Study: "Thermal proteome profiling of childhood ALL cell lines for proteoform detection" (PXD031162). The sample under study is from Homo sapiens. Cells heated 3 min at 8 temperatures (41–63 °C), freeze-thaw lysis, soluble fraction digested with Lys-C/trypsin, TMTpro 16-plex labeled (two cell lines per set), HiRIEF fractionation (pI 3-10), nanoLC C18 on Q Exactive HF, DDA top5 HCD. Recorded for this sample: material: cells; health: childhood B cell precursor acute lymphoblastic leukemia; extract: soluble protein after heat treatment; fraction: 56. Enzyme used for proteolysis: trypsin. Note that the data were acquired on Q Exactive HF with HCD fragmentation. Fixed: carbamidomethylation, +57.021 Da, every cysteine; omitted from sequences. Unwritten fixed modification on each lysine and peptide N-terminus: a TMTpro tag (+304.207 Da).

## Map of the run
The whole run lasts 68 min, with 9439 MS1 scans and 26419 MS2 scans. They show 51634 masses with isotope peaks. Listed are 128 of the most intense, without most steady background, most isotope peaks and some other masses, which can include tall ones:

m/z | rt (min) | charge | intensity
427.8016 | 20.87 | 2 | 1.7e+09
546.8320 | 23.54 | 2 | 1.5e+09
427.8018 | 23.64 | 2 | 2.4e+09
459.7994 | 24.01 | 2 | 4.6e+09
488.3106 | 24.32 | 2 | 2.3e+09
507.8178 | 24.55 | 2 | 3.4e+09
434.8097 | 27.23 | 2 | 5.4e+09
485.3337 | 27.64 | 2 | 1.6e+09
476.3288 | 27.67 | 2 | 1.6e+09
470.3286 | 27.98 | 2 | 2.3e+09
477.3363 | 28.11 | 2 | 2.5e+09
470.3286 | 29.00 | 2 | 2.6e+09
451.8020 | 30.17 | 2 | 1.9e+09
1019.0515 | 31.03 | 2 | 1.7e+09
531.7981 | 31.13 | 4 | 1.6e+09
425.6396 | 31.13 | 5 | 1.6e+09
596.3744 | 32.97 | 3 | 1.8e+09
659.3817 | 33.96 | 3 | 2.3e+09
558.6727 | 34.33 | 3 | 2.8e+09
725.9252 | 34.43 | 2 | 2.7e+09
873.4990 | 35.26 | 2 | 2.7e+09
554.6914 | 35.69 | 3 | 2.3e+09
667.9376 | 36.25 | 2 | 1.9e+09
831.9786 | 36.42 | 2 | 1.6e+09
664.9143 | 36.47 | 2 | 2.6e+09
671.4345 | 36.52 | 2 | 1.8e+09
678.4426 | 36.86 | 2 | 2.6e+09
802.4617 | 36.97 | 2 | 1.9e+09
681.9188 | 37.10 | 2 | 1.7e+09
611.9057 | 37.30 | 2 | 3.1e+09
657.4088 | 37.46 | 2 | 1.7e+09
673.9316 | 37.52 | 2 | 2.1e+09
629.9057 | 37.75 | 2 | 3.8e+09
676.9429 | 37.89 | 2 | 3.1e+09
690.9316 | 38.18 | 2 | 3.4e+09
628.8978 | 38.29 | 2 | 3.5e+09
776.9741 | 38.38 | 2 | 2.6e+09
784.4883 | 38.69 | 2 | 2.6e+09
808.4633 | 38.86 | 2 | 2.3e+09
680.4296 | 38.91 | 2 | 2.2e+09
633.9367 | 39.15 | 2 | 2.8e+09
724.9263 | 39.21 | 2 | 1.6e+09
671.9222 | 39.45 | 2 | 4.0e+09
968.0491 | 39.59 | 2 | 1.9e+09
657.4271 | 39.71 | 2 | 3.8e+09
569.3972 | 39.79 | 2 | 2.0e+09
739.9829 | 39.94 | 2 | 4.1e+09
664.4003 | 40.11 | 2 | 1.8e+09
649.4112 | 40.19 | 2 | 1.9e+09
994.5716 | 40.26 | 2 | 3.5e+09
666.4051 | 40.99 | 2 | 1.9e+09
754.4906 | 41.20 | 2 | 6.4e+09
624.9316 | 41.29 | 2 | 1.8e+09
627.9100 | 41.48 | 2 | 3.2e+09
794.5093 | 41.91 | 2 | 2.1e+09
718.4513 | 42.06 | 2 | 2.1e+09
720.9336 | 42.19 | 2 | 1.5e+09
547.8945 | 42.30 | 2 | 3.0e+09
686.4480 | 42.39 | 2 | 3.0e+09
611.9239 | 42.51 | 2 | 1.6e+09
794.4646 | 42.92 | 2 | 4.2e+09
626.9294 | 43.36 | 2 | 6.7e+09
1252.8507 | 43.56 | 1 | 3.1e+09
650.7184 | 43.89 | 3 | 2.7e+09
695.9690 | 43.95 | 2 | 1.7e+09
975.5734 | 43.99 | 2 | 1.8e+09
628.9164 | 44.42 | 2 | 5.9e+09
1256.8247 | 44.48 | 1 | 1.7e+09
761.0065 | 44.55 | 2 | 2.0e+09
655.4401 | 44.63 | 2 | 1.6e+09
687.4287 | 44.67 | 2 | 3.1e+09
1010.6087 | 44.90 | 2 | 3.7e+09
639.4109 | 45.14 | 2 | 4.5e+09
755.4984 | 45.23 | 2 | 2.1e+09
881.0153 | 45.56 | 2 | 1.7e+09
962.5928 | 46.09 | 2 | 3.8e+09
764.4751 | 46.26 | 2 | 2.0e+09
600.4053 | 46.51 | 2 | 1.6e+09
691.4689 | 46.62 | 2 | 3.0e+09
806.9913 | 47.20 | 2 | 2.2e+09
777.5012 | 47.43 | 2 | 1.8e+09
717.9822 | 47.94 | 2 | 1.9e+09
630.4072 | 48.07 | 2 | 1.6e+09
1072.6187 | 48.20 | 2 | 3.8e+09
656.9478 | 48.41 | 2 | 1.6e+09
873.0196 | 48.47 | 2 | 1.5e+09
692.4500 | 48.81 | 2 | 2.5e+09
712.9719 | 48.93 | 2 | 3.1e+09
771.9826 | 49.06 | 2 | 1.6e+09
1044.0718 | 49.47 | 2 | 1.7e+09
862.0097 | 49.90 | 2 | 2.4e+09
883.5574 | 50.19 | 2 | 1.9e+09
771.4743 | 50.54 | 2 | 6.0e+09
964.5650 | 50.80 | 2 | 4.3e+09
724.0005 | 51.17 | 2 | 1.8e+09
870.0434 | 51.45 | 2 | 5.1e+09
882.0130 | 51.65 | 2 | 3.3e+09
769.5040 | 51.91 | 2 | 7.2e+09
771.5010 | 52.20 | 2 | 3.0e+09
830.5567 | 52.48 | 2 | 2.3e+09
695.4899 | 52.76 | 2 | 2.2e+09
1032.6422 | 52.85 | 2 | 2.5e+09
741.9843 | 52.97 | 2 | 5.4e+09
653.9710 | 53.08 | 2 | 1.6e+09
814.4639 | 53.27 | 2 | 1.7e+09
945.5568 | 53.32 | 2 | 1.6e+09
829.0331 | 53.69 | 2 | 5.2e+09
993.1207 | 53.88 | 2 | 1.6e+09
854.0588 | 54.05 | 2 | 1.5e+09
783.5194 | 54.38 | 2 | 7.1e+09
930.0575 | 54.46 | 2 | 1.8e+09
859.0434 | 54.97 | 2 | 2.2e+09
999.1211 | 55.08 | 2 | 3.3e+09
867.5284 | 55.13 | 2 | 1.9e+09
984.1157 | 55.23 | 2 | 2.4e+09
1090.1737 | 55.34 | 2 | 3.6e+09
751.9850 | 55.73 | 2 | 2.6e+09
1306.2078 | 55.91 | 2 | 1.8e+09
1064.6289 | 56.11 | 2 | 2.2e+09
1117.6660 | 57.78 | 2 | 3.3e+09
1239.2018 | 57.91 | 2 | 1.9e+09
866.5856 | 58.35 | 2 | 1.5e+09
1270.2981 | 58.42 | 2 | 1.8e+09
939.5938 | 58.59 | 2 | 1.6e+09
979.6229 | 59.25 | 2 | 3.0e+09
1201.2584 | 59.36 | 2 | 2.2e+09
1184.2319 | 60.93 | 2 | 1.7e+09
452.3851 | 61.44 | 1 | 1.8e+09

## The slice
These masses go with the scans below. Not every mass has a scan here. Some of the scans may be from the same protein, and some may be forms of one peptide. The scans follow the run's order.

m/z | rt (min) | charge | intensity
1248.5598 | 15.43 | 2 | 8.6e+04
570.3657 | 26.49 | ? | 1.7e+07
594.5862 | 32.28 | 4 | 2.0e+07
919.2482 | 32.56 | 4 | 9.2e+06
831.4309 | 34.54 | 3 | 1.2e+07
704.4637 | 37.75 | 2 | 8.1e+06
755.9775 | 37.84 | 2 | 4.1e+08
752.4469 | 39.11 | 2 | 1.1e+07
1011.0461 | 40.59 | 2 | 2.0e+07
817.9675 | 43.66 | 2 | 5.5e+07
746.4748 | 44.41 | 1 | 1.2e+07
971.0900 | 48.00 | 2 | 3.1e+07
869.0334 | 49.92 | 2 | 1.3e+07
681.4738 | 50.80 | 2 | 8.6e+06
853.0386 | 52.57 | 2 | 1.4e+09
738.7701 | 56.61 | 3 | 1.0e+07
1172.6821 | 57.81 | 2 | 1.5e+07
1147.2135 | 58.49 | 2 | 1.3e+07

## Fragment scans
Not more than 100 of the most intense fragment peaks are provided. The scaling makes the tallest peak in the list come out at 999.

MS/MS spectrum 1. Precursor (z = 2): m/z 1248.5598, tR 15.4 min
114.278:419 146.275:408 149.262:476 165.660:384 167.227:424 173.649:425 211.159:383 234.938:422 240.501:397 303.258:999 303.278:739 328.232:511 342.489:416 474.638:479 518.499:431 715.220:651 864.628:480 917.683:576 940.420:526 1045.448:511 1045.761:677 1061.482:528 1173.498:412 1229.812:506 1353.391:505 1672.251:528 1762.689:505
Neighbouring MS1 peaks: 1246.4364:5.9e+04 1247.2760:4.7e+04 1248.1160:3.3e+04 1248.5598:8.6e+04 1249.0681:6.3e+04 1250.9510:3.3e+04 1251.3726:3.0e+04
Possible sequences: not identified

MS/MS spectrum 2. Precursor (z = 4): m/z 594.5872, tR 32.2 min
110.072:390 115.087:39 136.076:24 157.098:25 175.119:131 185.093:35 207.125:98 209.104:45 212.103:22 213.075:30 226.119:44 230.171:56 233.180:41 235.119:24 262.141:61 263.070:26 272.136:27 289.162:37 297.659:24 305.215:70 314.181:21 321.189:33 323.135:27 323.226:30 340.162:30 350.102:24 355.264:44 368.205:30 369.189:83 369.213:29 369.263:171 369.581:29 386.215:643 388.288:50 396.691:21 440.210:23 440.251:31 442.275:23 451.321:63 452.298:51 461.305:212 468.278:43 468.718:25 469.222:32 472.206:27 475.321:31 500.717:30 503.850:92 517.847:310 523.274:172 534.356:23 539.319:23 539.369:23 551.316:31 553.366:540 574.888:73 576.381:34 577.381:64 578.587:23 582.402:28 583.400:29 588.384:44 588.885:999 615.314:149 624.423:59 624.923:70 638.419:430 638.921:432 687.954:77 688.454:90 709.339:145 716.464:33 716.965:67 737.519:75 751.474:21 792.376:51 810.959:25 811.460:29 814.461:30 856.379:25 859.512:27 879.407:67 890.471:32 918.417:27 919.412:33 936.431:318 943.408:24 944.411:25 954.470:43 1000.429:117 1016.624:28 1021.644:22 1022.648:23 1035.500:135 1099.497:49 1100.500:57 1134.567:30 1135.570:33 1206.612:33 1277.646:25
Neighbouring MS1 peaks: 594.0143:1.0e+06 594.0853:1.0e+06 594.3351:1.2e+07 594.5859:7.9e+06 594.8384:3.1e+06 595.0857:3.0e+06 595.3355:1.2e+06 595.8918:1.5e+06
Possible sequences:
#1 KPSIAAVVGSM(+15.99)DAHPNR selected as M+1	confident, 99%
Peak annotations: 588.885 b6++; 386.215 y3+; 553.366 b5++; 638.921 b7++ isotope; 638.419 b7++; 110.072 immonium H; 936.431 y9-CH4SO+; 517.847 b4++; 461.305 b3++; 523.274 y4+; 369.263 b1++; 709.339 y6+; 1035.500 y10-CH4SO+; 175.119 y1+; 1000.429 y9+; 207.125 int(HP-CO); 688.454 b8++ isotope; 369.189 y3-NH3+; 687.954 b8++; 737.519 b1+; 305.215 cleaved tag; 716.965 b9++ isotope; 879.407 y8-CH4SO+; 262.141 y4++; 1100.500 y10+ isotope; 792.376 y7-CH4SO+; 452.298 b3-H2O++; 1099.497 y10+; 209.104 int(AH); 289.162 y2+; 185.093 int(PS); 1135.570 y11-CH4SO+ isotope; 716.464 b9++; 469.222 y9-CH4SO++ isotope; 440.251 int(PSIAA); 1134.567 y11-CH4SO+; 500.717 y9++; 368.205 y3-H2O+; 369.213 int(PSIA); 272.136 y2-NH3+; 472.206 y8++; 263.070 int(M(+15.99)D); 468.718 y9-CH4SO++; 157.098 int(VG); 856.379 y7+; 944.411 y8+ isotope; 943.408 y8+; 297.659 y5++; 235.119 int(HP); 350.102 int(SM(+15.99)D); 440.210 y8-CH4SO++; 539.319 int(PSIAAV); 212.103 int(PN)

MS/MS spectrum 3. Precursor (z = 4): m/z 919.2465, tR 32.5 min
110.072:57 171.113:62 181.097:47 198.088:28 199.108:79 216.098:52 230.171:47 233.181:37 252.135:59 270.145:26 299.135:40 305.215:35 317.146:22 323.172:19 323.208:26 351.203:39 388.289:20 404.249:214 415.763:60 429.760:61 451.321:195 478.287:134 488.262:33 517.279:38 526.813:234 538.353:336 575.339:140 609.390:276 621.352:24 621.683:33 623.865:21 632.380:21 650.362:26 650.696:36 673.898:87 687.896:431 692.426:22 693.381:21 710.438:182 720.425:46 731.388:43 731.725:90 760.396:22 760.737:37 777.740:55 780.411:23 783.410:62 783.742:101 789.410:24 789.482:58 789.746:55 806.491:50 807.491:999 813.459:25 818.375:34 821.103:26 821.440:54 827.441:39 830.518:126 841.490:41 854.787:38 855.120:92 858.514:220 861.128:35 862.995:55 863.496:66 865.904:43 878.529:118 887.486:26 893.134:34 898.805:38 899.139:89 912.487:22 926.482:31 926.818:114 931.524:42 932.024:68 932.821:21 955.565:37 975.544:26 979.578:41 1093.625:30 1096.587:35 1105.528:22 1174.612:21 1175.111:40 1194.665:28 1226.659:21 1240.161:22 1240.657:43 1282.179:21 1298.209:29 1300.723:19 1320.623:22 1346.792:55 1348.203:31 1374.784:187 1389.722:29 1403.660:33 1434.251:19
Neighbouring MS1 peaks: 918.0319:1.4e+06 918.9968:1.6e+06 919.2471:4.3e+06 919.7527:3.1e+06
Possible sequences:
#1 NRPSVPPPPQPPGVHSAGDSSLTNTAPTASK selected as M+1	confident, 98%
Peak annotations: 807.491 y5+; 687.896 b10++; 538.353 y2+; 609.390 y3+; 526.813 b7++; 858.514 b5+; 404.249 y5++; 451.321 y1+; 1374.784 b10+; 710.438 y4+; 575.339 b8++; 478.287 b6++; 830.518 a5+; 878.529 y6+; 731.725 b19+++ isotope; 899.139 b24+++ isotope; 199.108 int(PT); 932.024 b15++ isotope; 863.496 b14++ isotope; 171.113 int(PT-CO); 429.760 b5++; 252.135 int(PPG); 789.482 y5-H2O+; 110.072 immonium H; 1346.792 a10+; 789.746 b21+++ isotope; 862.995 b14++; 216.098 int(TN); 181.097 int(PT-H2O); 1240.657 b22++ isotope; 731.388 b19+++; 931.524 b15++; 841.490 b5-NH3+; 979.578 y7+; 299.135 int(TNT-H2O); 1175.111 b21-NH3++; 827.441 y14++; 351.203 int(PPGV); 898.805 b24+++; 517.279 int(PPPPQ); 760.737 b20+++ isotope; 955.565 b6+; 650.696 b16+++ isotope; 1096.587 b19++; 305.215 cleaved tag; 488.262 int(PPGVH); 621.683 b15+++ isotope; 1093.625 y8+; 1389.722 b25-NH3++; 198.088 int(TN-H2O); 1194.665 y9+; 650.362 b16+++; 270.145 int(TAP); 813.459 b13++; 621.352 b15+++; 789.410 b21+++; 692.426 y4-H2O+; 317.146 int(TNT); 760.396 b20+++; 1240.161 b22++; 623.865 b9++; 1282.179 b23-NH3++; 1174.612 b21-H2O++; 323.172 int(PPQ)

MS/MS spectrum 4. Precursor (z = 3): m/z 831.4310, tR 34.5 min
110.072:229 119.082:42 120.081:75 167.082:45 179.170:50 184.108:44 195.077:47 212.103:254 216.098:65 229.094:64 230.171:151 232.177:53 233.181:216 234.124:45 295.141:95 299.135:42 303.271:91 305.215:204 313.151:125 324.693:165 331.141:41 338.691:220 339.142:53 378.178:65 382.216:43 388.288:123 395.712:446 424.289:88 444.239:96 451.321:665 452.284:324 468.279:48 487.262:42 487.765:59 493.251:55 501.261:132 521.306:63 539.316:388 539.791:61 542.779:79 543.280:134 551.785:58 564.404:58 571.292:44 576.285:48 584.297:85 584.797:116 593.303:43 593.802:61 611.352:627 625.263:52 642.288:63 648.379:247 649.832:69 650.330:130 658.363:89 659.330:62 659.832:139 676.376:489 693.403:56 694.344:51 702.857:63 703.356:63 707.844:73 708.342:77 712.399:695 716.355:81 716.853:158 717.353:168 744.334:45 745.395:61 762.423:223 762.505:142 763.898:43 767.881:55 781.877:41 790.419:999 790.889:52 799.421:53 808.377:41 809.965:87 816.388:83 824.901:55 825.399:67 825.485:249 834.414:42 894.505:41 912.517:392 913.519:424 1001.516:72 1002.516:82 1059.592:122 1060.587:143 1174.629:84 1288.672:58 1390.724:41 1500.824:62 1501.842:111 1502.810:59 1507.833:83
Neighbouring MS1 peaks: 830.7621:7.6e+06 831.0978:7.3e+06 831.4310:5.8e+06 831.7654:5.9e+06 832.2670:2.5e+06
Possible sequences:
#1 FSHNPNTTNNFSLTCK selected as M+2	fairly confident, 95%
Peak annotations: 790.419 b4+; 712.399 y3+; 451.321 y1+; 611.352 y2+; 676.376 b3+; 395.712 b4++; 913.519 y5+ isotope; 912.517 y5+; 539.316 b2+; 452.284 b1+; 212.103 int(NP); 825.485 y4+; 648.379 a3+; 110.072 immonium H; 762.423 a4+; 338.691 b3++; 305.215 cleaved tag; 717.353 b10++ 2nd isotope; 716.853 b10++ isotope; 1060.587 y6+ isotope; 659.832 b9++ isotope; 543.280 b7-H2O++ isotope; 501.261 b6++; 650.330 b9-H2O++; 313.151 int(PNT); 1059.592 y6+; 444.239 b5++; 295.141 int(PNT-H2O); 658.363 b3-H2O+; 424.289 a1+; 1002.516 b6+ isotope; 716.355 b10++; 542.779 b7-H2O++; 708.342 b10-NH3++ isotope; 120.081 immonium F; 707.844 b10-NH3++; 1001.516 b6+; 216.098 int(NT); 229.094 int(NN); 521.306 b2-H2O+; 642.288 int(PNTTNN); 659.330 b9++; 593.802 b8-H2O++ isotope; 745.395 y10++; 551.785 b7++; 339.142 int(SHN); 184.108 int(NP-CO); 593.303 b8-H2O++; 894.505 y5-H2O+

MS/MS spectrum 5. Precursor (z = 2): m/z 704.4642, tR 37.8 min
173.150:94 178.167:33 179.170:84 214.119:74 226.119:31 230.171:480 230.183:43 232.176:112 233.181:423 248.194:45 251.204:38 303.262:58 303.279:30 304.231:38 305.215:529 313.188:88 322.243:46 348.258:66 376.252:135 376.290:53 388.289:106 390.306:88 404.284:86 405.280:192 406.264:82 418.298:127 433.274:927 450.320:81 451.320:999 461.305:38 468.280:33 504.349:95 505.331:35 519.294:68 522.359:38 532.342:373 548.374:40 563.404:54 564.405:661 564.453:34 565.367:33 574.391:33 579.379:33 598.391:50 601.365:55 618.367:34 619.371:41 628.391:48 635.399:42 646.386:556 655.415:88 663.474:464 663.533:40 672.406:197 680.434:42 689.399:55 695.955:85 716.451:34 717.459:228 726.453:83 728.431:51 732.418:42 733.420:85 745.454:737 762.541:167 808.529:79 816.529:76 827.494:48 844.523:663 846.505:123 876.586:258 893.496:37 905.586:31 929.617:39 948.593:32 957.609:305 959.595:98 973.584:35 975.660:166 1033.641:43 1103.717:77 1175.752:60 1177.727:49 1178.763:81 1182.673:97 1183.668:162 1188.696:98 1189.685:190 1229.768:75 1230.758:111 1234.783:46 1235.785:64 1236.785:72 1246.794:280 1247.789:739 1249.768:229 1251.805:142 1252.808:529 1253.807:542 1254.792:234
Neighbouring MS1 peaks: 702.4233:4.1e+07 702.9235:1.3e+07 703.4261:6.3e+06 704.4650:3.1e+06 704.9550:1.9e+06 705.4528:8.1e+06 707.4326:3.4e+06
Possible sequences:
#1 QVNVVLK	confident, 99%
Peak annotations: 451.320 y1+; 433.274 b1+; 745.454 b4+; 844.523 b5+; 564.405 y2+; 646.386 b3+; 305.215 cleaved tag; 663.474 y3+; 532.342 b2+; 957.609 b6+; 876.586 y5+; 717.459 a4+; 405.280 a1+; 762.541 y4+; 975.660 y6+; 504.349 a2+; 313.188 int(VNV); 695.955 prec-NH3++; 816.529 a5+; 214.119 int(VN); 728.431 b4-NH3+; 827.494 b5-NH3+; 929.617 a6+

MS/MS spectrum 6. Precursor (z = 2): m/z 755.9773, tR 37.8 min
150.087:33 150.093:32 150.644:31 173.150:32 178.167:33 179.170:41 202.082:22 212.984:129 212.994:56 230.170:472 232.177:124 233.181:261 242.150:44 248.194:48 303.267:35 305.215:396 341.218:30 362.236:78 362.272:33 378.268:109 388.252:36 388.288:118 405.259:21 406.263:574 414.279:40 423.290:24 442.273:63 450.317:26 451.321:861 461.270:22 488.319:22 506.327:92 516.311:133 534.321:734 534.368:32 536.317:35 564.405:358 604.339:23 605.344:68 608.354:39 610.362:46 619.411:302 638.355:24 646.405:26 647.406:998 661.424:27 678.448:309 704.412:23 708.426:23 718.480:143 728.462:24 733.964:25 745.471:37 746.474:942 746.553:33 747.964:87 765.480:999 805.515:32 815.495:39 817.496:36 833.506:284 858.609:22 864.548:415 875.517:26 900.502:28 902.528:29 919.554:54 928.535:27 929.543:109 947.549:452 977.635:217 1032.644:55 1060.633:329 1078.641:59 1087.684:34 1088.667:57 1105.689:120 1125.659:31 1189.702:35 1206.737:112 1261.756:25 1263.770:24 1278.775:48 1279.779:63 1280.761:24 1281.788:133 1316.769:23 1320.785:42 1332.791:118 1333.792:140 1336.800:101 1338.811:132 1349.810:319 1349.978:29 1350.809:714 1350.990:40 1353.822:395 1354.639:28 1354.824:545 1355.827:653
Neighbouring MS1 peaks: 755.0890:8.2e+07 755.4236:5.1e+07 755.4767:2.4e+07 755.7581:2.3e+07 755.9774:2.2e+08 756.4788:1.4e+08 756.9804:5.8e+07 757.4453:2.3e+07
Possible sequences:
#1 TQLVSNLK	confident, 99%
Peak annotations: 765.480 y4+; 647.406 b3+; 746.474 b4+; 451.321 y1+; 534.321 b2+; 406.263 b1+; 947.549 b6+; 864.548 y5+; 305.215 cleaved tag; 564.405 y2+; 1060.633 b7+; 678.448 y3+; 619.411 a3+; 833.506 b5+; 977.635 y6+; 718.480 a4+; 516.311 b2-H2O+; 1105.689 y7+; 929.543 b6-H2O+; 378.268 a1+; 506.327 a2+; 1088.667 y7-NH3+; 1032.644 a7+; 919.554 a6+; 242.150 int(QL); 815.495 b5-H2O+; 1087.684 y7-H2O+; 805.515 a5+; 341.218 int(QLV); 661.424 y3-NH3+; 728.462 b4-H2O+; 202.082 int(SN)

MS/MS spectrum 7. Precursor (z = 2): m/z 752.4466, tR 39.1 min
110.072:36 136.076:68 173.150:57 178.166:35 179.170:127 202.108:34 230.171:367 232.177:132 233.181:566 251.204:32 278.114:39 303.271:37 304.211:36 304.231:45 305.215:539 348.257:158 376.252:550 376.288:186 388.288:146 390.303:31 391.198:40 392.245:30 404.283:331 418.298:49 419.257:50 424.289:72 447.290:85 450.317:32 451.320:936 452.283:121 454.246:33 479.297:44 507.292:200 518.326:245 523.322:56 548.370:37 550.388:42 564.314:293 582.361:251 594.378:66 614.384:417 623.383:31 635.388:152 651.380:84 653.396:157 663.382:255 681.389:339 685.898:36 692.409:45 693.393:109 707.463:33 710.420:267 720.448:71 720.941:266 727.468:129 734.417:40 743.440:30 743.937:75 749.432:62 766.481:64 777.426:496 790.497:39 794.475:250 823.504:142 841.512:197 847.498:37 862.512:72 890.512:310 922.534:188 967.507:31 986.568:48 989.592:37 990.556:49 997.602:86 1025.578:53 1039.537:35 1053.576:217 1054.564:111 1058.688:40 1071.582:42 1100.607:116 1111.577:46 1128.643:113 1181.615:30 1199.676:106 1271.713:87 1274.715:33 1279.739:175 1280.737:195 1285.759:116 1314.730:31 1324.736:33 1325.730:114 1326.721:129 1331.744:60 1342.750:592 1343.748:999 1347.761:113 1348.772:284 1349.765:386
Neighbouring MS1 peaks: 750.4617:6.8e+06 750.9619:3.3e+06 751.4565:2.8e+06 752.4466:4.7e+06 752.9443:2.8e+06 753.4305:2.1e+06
Possible sequences:
#1 VNYIQMK	confident, 99%
Peak annotations: 451.320 y1+; 305.215 cleaved tag; 681.389 b3+; 404.283 b1+; 710.420 y3+; 663.382 b3-H2O+; 582.361 y2+; 794.475 b4+; 518.326 b2+; 1053.576 b6+; 922.534 b5+; 376.288 a1+; 653.396 a3+; 823.504 y4+; 1100.607 y6+; 693.393 y3-NH3+; 743.937 prec-NH3++; 136.076 immonium Y; 766.481 a4+; 1025.578 a6+; 986.568 y5+; 692.409 y3-H2O+; 391.198 int(NYI); 743.440 prec-H2O++

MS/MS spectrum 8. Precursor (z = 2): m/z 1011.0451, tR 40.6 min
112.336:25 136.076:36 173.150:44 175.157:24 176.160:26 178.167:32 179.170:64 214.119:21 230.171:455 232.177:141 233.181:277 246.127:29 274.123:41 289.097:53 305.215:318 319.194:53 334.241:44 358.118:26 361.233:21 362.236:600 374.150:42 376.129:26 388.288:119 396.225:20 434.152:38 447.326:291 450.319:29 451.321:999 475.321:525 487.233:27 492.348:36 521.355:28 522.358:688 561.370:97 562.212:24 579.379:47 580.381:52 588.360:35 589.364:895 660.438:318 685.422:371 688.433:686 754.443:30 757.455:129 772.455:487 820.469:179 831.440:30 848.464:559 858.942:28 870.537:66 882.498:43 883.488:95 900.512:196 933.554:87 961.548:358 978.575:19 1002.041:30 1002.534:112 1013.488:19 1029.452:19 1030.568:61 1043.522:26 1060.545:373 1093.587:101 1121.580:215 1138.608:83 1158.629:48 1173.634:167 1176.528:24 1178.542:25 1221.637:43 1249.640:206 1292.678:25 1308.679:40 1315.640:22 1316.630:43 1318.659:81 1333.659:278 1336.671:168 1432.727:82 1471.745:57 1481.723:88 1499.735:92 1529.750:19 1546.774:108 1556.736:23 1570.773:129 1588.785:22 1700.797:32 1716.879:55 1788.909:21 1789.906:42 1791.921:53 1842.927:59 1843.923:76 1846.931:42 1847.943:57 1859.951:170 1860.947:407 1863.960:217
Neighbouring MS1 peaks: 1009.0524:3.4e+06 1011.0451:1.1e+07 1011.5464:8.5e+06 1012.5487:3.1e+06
Possible sequences:
#1 GINVCLCQSYAK	confident, 99%
Peak annotations: 451.321 y1+; 589.364 b3+; 522.358 y2+; 688.433 b4+; 362.236 b1+; 848.464 b5+; 475.321 b2+; 772.455 y4+; 1060.545 y6+; 685.422 y3+; 961.548 b6+; 305.215 cleaved tag; 660.438 a4+; 447.326 a2+; 1333.659 y8+; 1121.580 b7+; 1249.640 b8+; 900.512 y5+; 820.469 a5+; 1336.671 b9+; 1173.634 y7+; 1570.773 b11+; 1002.534 prec-NH3++; 1546.774 y10+; 1093.587 a7+; 561.370 a3+; 883.488 y5-NH3+; 1499.735 b10+; 1481.723 b10-H2O+; 933.554 a6+; 1432.727 y9+; 1318.659 b9-H2O+; 1471.745 a10+; 289.097 int(CQ); 334.241 a1+; 1221.637 a8+; 1316.630 y8-NH3+; 882.498 y5-H2O+; 374.150 int(NVC); 274.123 int(CL); 1308.679 a9+; 434.152 int(CLC); 136.076 immonium Y; 754.443 y4-H2O+; 1002.041 prec-H2O++; 831.440 b5-NH3+; 246.127 int(CL-CO); 487.233 int(INVC); 358.118 int(CQS-H2O); 376.129 int(CQS); 1043.522 y6-NH3+; 562.212 int(CLCQ); 1315.640 y8-H2O+; 214.119 int(NV); 1529.750 y10-NH3+

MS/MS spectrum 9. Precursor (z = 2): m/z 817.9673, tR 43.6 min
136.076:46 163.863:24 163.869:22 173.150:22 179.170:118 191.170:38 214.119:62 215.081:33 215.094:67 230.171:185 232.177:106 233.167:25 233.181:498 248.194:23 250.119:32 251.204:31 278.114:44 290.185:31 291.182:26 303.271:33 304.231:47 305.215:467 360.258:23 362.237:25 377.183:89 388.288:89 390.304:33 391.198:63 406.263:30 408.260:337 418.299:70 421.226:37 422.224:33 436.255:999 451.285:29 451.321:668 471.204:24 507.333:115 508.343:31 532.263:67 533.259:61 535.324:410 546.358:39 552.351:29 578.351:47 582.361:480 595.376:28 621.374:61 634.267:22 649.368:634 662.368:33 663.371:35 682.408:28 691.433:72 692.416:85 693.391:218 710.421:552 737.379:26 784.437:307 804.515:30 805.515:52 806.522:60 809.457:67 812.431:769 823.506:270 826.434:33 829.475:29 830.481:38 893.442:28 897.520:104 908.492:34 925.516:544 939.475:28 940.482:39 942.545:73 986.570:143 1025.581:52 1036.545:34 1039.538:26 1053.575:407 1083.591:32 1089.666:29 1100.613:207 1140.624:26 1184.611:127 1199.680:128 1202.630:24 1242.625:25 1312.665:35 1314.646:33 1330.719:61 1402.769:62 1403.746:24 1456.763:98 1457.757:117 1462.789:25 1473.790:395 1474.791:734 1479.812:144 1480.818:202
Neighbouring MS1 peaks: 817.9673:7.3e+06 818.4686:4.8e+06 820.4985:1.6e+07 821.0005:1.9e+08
Relative to scan 7, the neutral mass is about 131.04 Da heavier. Recurring here: scan 7's y1+, y2+, y3+, y4+, y5+ and y6+. Shifted by that mass: scan 7's b1+ to 535.324 (b2+ here), b2+ to 649.368 (b3+ here), b3+ to 812.431 (b4+ here), b4+ to 925.516 (b5+ here), b5+ to 1053.575 (b6+ here).
Possible sequences:
#1 MVNYIQMK	confident, 99%
Peak annotations: 436.255 b1+; 812.431 b4+; 451.321 y1+; 649.368 b3+; 710.421 y3+; 925.516 b5+; 582.361 y2+; 305.215 cleaved tag; 535.324 b2+; 1053.575 b6+; 408.260 a1+; 784.437 a4+; 823.506 y4+; 693.391 y3-NH3+; 1100.613 y6+; 986.570 y5+; 1199.680 y7+; 1184.611 b7+; 507.333 a2+; 897.520 a5+; 377.183 int(VNY); 809.457 prec-NH3++; 391.198 int(NYI); 214.119 int(VN); 621.374 a3+; 1025.581 a6+; 136.076 immonium Y; 278.114 int(NY); 1036.545 b6-NH3+; 908.492 b5-NH3+; 1083.591 y6-NH3+; 250.119 int(NY-CO)

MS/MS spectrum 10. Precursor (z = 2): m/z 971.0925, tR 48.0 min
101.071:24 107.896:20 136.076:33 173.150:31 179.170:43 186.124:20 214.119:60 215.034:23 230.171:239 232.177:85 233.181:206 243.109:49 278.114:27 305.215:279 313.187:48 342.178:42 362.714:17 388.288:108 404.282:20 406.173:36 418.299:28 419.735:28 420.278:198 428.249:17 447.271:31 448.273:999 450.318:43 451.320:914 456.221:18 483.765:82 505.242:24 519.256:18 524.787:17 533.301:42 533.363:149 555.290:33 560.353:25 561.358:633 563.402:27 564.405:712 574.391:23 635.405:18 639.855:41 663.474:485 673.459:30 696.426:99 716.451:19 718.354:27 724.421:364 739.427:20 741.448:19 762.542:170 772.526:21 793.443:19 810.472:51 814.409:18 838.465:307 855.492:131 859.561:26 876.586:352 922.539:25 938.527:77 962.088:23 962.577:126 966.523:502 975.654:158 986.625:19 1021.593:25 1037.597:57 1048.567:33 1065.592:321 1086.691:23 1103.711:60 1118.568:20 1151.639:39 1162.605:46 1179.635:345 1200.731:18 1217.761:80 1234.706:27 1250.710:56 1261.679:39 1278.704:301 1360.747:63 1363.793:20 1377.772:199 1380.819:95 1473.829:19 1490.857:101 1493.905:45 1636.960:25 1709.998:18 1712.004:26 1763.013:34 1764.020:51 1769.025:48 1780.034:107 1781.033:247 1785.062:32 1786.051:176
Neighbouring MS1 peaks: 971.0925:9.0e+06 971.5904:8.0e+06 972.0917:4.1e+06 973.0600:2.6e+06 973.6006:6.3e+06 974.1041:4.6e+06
Against scan 5, this peptide measures about 533.26 Da heavier. Shared peaks include scan 5's y1+, y2+, y3+, y4+, y5+ and y6+. Shifted by that mass: scan 5's b1+ to 966.523 (b5+ here), b2+ to 1065.592 (b6+ here), b3+ to 1179.635 (b7+ here), b4+ to 1278.704 (b8+ here), b5+ to 1377.772 (b9+ here).
Possible sequences:
#1 E(+14.02)IYNQVNVVLK	fairly confident, 90%
Peak annotations: 448.273 b1+; 451.320 y1+; 564.405 y2+; 561.358 b2+; 966.523 b5+; 663.474 y3+; 724.421 b3+; 876.586 y5+; 1179.635 b7+; 1065.592 b6+; 838.465 b4+; 1278.704 b8+; 305.215 cleaved tag; 1377.772 b9+; 420.278 a1+; 762.542 y4+; 975.654 y6+; 533.363 a2+; 962.577 prec-NH3++; 1490.857 b10+; 696.426 a3+; 1380.819 y9+; 1217.761 y8+; 938.527 a5+; 1360.747 b9-NH3+; 214.119 int(VN); 1103.711 y7+; 1037.597 a6+; 1250.710 a8+; 810.472 a4+; 243.109 int(NQ); 313.187 int(VNV); 1162.605 b7-NH3+; 1493.905 y10+; 342.178 int(NQV); 1261.679 b8-NH3+; 1151.639 a7+; 406.173 int(YNQ); 136.076 immonium Y; 1048.567 b6-NH3+; 278.114 int(YN); 859.561 y5-NH3+; 505.242 int(YNQV); 101.071 immonium Q; 962.088 prec-H2O++; 1086.691 y7-NH3+; 1363.793 y9-NH3+; 186.124 int(VN-CO); 1473.829 b10-NH3+; 456.221 int(NQVN); 519.256 int(IYNQ); 1200.731 y8-NH3+

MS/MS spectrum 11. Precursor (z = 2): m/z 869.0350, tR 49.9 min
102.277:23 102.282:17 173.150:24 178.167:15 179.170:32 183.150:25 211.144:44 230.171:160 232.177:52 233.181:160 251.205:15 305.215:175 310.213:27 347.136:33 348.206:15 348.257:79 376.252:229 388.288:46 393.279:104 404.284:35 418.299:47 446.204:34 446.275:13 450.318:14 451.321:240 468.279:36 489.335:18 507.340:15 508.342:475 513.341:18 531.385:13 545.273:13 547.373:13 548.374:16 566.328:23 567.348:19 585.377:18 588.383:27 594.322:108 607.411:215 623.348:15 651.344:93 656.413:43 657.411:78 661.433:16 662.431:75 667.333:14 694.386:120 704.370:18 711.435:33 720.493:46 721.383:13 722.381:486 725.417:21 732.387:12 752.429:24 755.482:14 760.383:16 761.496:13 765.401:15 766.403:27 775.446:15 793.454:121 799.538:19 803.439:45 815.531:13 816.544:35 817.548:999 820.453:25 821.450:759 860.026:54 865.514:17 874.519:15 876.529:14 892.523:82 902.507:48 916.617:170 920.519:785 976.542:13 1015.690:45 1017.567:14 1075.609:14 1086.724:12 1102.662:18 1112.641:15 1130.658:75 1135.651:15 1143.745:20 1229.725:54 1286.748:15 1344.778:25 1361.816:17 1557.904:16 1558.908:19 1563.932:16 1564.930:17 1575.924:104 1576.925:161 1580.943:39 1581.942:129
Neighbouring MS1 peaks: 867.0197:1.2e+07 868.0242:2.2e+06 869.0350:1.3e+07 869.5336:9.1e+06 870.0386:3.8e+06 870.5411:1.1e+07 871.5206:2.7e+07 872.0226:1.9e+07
Possible sequences:
#1 AW(+31.99)GAVVPLVGK	fairly confident, 90%
Peak annotations: 817.548 y5+; 920.519 b6+; 821.450 b5+; 722.381 b4+; 508.342 y2+; 451.321 y1+; 376.252 b1+; 607.411 y3+; 305.215 cleaved tag; 916.617 y6+; 793.454 a5+; 694.386 a4+; 594.322 b2+; 651.344 b3+; 892.523 a6+; 348.257 a1+; 1130.658 b8+; 860.026 prec-H2O++; 1229.725 b9+; 902.507 b6-H2O+; 720.493 y4+; 803.439 b5-H2O+; 1015.690 y7+; 211.144 int(PL); 446.204 int(W(+31.99)GAV); 347.136 int(W(+31.99)GA); 310.213 int(VPL); 1344.778 y10-NH3+; 183.150 int(PL-CO); 566.328 a2+; 1143.745 y9+; 704.370 b4-H2O+; 1102.662 a8+; 1361.816 y10+; 1286.748 b10+; 1112.641 b8-H2O+; 623.348 a3+; 1017.567 b7+; 1086.724 y8+

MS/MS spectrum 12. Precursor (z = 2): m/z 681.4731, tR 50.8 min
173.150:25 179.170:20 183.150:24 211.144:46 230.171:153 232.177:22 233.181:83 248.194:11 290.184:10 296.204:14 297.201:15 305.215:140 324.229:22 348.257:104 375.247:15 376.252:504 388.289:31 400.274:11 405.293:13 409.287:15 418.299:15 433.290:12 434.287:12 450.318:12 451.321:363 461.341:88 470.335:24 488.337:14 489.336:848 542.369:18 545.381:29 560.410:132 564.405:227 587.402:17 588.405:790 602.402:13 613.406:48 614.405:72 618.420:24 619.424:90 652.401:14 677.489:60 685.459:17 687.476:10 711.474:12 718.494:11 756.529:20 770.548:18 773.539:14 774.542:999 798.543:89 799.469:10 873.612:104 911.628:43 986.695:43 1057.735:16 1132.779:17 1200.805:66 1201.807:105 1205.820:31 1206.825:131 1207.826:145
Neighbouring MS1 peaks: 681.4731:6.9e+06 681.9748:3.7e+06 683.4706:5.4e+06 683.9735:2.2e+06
Possible sequences:
#1 ALVPLLK	confident, 99%
Peak annotations: 774.542 y4+; 489.336 b2+; 588.405 b3+; 376.252 b1+; 451.321 y1+; 564.405 y2+; 305.215 cleaved tag; 560.410 a3+; 873.612 y5+; 348.257 a1+; 798.543 b5+; 461.341 a2+; 677.489 y3+; 211.144 int(PL); 986.695 y6+; 911.628 b6+; 183.150 int(PL-CO); 324.229 int(PLL); 756.529 y4-H2O+; 770.548 a5+; 685.459 b4+

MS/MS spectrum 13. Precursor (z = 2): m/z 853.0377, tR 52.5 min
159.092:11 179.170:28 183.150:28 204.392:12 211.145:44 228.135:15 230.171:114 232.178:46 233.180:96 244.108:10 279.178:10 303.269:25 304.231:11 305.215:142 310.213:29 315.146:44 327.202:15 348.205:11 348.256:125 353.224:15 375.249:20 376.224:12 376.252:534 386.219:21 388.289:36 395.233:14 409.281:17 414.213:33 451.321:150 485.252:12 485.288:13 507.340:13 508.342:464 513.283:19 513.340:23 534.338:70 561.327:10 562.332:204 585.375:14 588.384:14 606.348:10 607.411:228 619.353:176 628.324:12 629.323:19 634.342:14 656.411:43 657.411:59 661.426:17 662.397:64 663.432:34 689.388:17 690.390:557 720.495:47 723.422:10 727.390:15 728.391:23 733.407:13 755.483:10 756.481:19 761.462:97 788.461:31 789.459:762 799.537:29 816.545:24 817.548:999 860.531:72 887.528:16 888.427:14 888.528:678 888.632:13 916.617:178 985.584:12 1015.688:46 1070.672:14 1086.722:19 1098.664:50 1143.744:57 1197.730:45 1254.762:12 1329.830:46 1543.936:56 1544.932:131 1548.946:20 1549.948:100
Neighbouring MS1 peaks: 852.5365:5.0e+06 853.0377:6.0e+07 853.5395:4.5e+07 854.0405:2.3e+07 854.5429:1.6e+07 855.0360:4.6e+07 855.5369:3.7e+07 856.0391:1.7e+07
Relative to scan 11, this peptide measures about 31.99 Da lighter. Recurring here: that scan's y2+, y3+, y4+, y5+, y6+, y7+, y8+ and y9+. Shifted by that mass: that scan's b2+ to 562.332, b3+ to 619.353, b4+ to 690.390, b5+ to 789.459, b6+ to 888.528.
Possible sequences:
#1 AWGAVVPLVGK	confident, 99%
Peak annotations: 817.548 y5+; 789.459 b5+; 888.528 b6+; 690.390 b4+; 376.252 b1+; 508.342 y2+; 607.411 y3+; 562.332 b2+; 916.617 y6+; 619.353 b3+; 451.321 y1+; 305.215 cleaved tag; 348.256 a1+; 761.462 a5+; 860.531 a6+; 534.338 a2+; 662.397 a4+; 1143.744 y9+; 1098.664 b8+; 720.495 y4+; 1329.830 y10+; 1015.688 y7+; 1197.730 b9+; 211.145 int(PL); 315.146 int(WGA); 414.213 int(WGAV); 310.213 int(VPL); 183.150 int(PL-CO); 1086.722 y8+; 409.281 y5++; 327.202 int(GAVV); 228.135 int(GAV); 1070.672 a8+; 1254.762 b10+; 985.584 b7+; 159.092 immonium W; 244.108 int(WG)

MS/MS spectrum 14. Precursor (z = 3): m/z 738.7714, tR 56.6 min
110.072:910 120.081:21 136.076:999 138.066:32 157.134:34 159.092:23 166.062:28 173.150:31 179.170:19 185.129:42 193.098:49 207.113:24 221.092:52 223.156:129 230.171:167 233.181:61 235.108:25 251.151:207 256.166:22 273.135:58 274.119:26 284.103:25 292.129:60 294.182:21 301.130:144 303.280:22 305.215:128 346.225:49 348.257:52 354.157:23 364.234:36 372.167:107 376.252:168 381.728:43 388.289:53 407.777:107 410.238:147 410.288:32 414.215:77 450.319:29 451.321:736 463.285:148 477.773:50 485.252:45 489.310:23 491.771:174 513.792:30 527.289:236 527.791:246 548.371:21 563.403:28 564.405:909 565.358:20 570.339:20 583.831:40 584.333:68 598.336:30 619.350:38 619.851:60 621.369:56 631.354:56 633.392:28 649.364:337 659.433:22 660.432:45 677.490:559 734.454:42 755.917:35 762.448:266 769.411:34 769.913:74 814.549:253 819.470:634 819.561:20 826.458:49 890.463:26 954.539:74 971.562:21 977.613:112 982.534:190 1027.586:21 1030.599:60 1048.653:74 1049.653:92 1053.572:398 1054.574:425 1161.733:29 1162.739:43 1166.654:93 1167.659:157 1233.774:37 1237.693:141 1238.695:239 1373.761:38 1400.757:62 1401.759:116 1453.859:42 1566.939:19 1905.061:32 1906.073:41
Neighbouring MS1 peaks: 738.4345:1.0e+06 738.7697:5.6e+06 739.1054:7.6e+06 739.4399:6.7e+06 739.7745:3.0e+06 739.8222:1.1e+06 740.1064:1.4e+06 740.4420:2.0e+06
Possible sequences:
#1 ASWIGYAIAYHLLK	confident, 99%
Peak annotations: 136.076 immonium Y; 110.072 immonium H; 564.405 y2+; 451.321 y1+; 819.470 b5+; 677.490 y3+; 1054.574 b7+ isotope; 1053.572 b7+; 649.364 b3+; 762.448 b4+; 814.549 y4+; 251.151 int(HL); 982.534 b6+; 376.252 b1+; 463.285 b2+; 301.130 int(YH); 1237.693 b9+; 223.156 int(HL-CO); 305.215 cleaved tag; 977.613 y5+; 372.167 int(AYH); 407.777 y4++; 1166.654 b8+; 1049.653 y6+ isotope; 414.215 int(YHL); 954.539 a6+; 1048.653 y6+; 1400.757 b10+; 292.129 int(GYA); 273.135 int(YH-CO); 631.354 b3-H2O+; 621.369 a3+; 348.257 a1+; 221.092 int(GY); 193.098 int(GY-CO); 485.252 int(IAYH); 185.129 int(AI); 734.454 a4+; 364.234 int(HLL); 769.411 b11++; 157.134 int(AI-CO); 1161.733 y7+; 274.119 int(SW); 235.108 int(YA); 207.113 int(YA-CO); 159.092 immonium W; 489.310 y5++; 256.166 int(AIA)

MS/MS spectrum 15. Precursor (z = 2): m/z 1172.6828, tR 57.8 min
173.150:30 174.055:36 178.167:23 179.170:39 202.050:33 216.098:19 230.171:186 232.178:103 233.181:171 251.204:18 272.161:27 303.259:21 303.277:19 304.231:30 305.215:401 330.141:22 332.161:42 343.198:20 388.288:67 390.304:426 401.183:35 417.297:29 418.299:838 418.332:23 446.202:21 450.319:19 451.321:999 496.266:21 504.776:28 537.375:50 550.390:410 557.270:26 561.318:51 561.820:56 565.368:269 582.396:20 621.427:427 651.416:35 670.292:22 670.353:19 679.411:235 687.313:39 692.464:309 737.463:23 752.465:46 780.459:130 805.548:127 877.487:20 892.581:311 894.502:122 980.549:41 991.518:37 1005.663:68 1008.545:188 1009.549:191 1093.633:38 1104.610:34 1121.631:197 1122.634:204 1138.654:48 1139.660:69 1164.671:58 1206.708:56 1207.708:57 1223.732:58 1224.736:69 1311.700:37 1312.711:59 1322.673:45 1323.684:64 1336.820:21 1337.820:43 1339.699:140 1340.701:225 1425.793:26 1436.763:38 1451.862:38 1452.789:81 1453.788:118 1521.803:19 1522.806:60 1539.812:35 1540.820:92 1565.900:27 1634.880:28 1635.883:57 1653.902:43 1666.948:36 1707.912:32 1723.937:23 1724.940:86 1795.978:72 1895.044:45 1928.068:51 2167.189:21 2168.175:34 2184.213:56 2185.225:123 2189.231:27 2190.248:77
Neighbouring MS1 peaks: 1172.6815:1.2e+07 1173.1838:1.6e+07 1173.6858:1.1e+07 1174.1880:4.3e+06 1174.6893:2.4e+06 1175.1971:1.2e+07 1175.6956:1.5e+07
Possible sequences:
#1 IFNTNNLW(+31.99)ISLAAVK	fairly confident, 90%
Peak annotations: 451.321 y1+; 418.299 b1+; 621.427 y3+; 390.304 a1+; 550.390 y2+; 305.215 cleaved tag; 892.581 y6+; 692.464 y4+; 565.368 b2+; 679.411 b3+; 1340.701 b8+ isotope; 1122.634 b7+ isotope; 1121.631 b7+; 1009.549 b6+ isotope; 1008.545 b6+; 1339.699 b8+; 780.459 b4+; 805.548 y5+; 894.502 b5+; 1453.788 b9+ isotope; 1452.789 b9+; 1224.736 y8+ isotope; 1005.663 y7+; 1323.684 b8-NH3+ isotope; 1312.711 a8+ isotope; 1223.732 y8+; 1207.708 y8-NH3+ isotope; 1635.883 b11-NH3+; 1206.708 y8-NH3+; 537.375 a2+; 752.465 a4+; 1322.673 b8-NH3+; 332.161 int(LW(+31.99)); 980.549 a6+; 1093.633 a7+; 1311.700 a8+; 991.518 b6-NH3+; 1539.812 b10+; 651.416 a3+; 1104.610 b7-NH3+; 1634.880 b11-H2O+; 272.161 int(SLA); 1723.937 b12+; 330.141 int(NTN); 446.202 int(NLW(+31.99)); 1336.820 y9+; 343.198 int(SLAA); 216.098 int(NT); 1521.803 b10-H2O+

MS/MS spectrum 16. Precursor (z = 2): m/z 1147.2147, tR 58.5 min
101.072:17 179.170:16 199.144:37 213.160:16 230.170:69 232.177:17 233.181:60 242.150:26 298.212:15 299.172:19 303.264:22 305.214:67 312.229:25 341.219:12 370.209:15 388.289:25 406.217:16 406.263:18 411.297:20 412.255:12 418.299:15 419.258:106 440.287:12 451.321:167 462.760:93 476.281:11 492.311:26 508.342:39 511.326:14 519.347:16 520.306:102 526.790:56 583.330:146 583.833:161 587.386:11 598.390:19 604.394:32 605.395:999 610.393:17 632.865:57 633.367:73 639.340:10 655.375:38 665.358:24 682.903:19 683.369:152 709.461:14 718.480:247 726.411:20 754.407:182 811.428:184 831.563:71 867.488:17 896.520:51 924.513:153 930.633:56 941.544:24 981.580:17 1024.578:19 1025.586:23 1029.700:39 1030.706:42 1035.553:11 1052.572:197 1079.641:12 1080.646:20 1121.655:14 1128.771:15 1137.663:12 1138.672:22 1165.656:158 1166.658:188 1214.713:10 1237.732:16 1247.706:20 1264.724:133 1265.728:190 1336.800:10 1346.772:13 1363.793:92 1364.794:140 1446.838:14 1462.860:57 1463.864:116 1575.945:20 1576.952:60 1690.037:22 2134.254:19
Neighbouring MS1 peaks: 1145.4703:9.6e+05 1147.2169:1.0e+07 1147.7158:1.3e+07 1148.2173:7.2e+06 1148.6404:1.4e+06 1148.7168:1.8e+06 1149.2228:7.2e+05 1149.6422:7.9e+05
Possible sequences:
#1 NTYAGLQLVVVILPGK	confident, 99%
Peak annotations: 605.395 y3+; 718.480 y4+; 1052.572 b7+; 1265.728 b9+ isotope; 1166.658 b8+ isotope; 811.428 b5+; 754.407 b4+; 451.321 y1+; 1165.656 b8+; 924.513 b6+; 683.369 b3+; 1364.794 b10+ isotope; 1264.724 b9+; 419.258 b1+; 520.306 b2+; 1363.793 b10+; 831.563 y5+; 305.214 cleaved tag; 1462.860 b11+; 930.633 y6+; 896.520 a6+; 1030.706 y7+ isotope; 1029.700 y7+; 508.342 y2+; 655.375 a3+; 199.144 int(VV); 492.311 a2+; 242.150 int(LQ); 312.229 int(LVV); 665.358 b3-H2O+; 1025.586 a7+ isotope; 1247.706 b9-NH3+; 726.411 a4+; 1575.945 b12+; 411.297 int(LVVV); 299.172 int(GLQ); 1024.578 a7+; 101.072 immonium Q; 213.160 int(LV); 1128.771 y8+; 298.212 int(VVV); 370.209 int(AGLQ); 1346.772 b10-NH3+; 1137.663 a8+; 341.219 int(QLV); 440.287 int(QLVV); 412.255 int(GLQL); 1035.553 b7-NH3+; 587.386 y3-H2O+

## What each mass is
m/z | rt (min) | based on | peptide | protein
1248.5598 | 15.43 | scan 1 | unknown | -
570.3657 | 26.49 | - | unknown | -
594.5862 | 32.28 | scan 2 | KPSIAAVVGSM(+15.99)DAHPNR selected as M+1 | AGO2
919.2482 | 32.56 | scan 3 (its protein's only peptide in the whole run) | NRPSVPPPPQPPGVHSAGDSSLTNTAPTASK selected as M+1 | ARHGAP17 (rests on one peptide)
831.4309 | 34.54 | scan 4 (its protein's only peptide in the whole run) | FSHNPNTTNNFSLTCK selected as M+2 | RMI1 (rests on one peptide)
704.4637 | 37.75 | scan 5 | QVNVVLK | CYRIB
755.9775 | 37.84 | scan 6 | TQLVSNLK | GOT2
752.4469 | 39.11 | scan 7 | VNYIQMK | TWF2
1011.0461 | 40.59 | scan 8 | GINVCLCQSYAK | GOT2
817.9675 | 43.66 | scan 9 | MVNYIQMK | TWF2
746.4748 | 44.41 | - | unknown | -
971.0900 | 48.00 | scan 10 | E(+14.02)IYNQVNVVLK | CYRIB
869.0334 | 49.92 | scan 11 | AW(+31.99)GAVVPLVGK | CYRIB
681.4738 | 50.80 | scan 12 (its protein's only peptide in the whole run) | ALVPLLK | AMD1 (rests on one peptide)
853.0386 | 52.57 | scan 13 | AWGAVVPLVGK | CYRIB
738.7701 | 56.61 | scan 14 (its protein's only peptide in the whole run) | ASWIGYAIAYHLLK | NAA16 (rests on one peptide)
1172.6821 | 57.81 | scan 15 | IFNTNNLW(+31.99)ISLAAVK | UGP2
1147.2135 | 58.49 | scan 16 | NTYAGLQLVVVILPGK | AGO2

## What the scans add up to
- Scans 2 and 16: 2 peptides of Protein argonaute-2 (AGO2, Q9UKV8). These scans cover residues 510-525 and 608-624 of its 859 residues.
- Scans 5, 10, 11 and 13: 3 peptides of CYFIP-related Rac1 interactor B (CYRIB, Q9NUQ9). These scans cover residues 34-44 and 79-89 of its 324 residues.
- Scans 6 and 8: 2 peptides of Aspartate aminotransferase, mitochondrial (GOT2, P00505). These scans cover residues 268-279 and 356-363 of its 430 residues.
- Scans 7 and 9: 2 peptides of Twinfilin-2 (TWF2, Q6IBS0). These scans cover residues 197-204 of its 349 residues.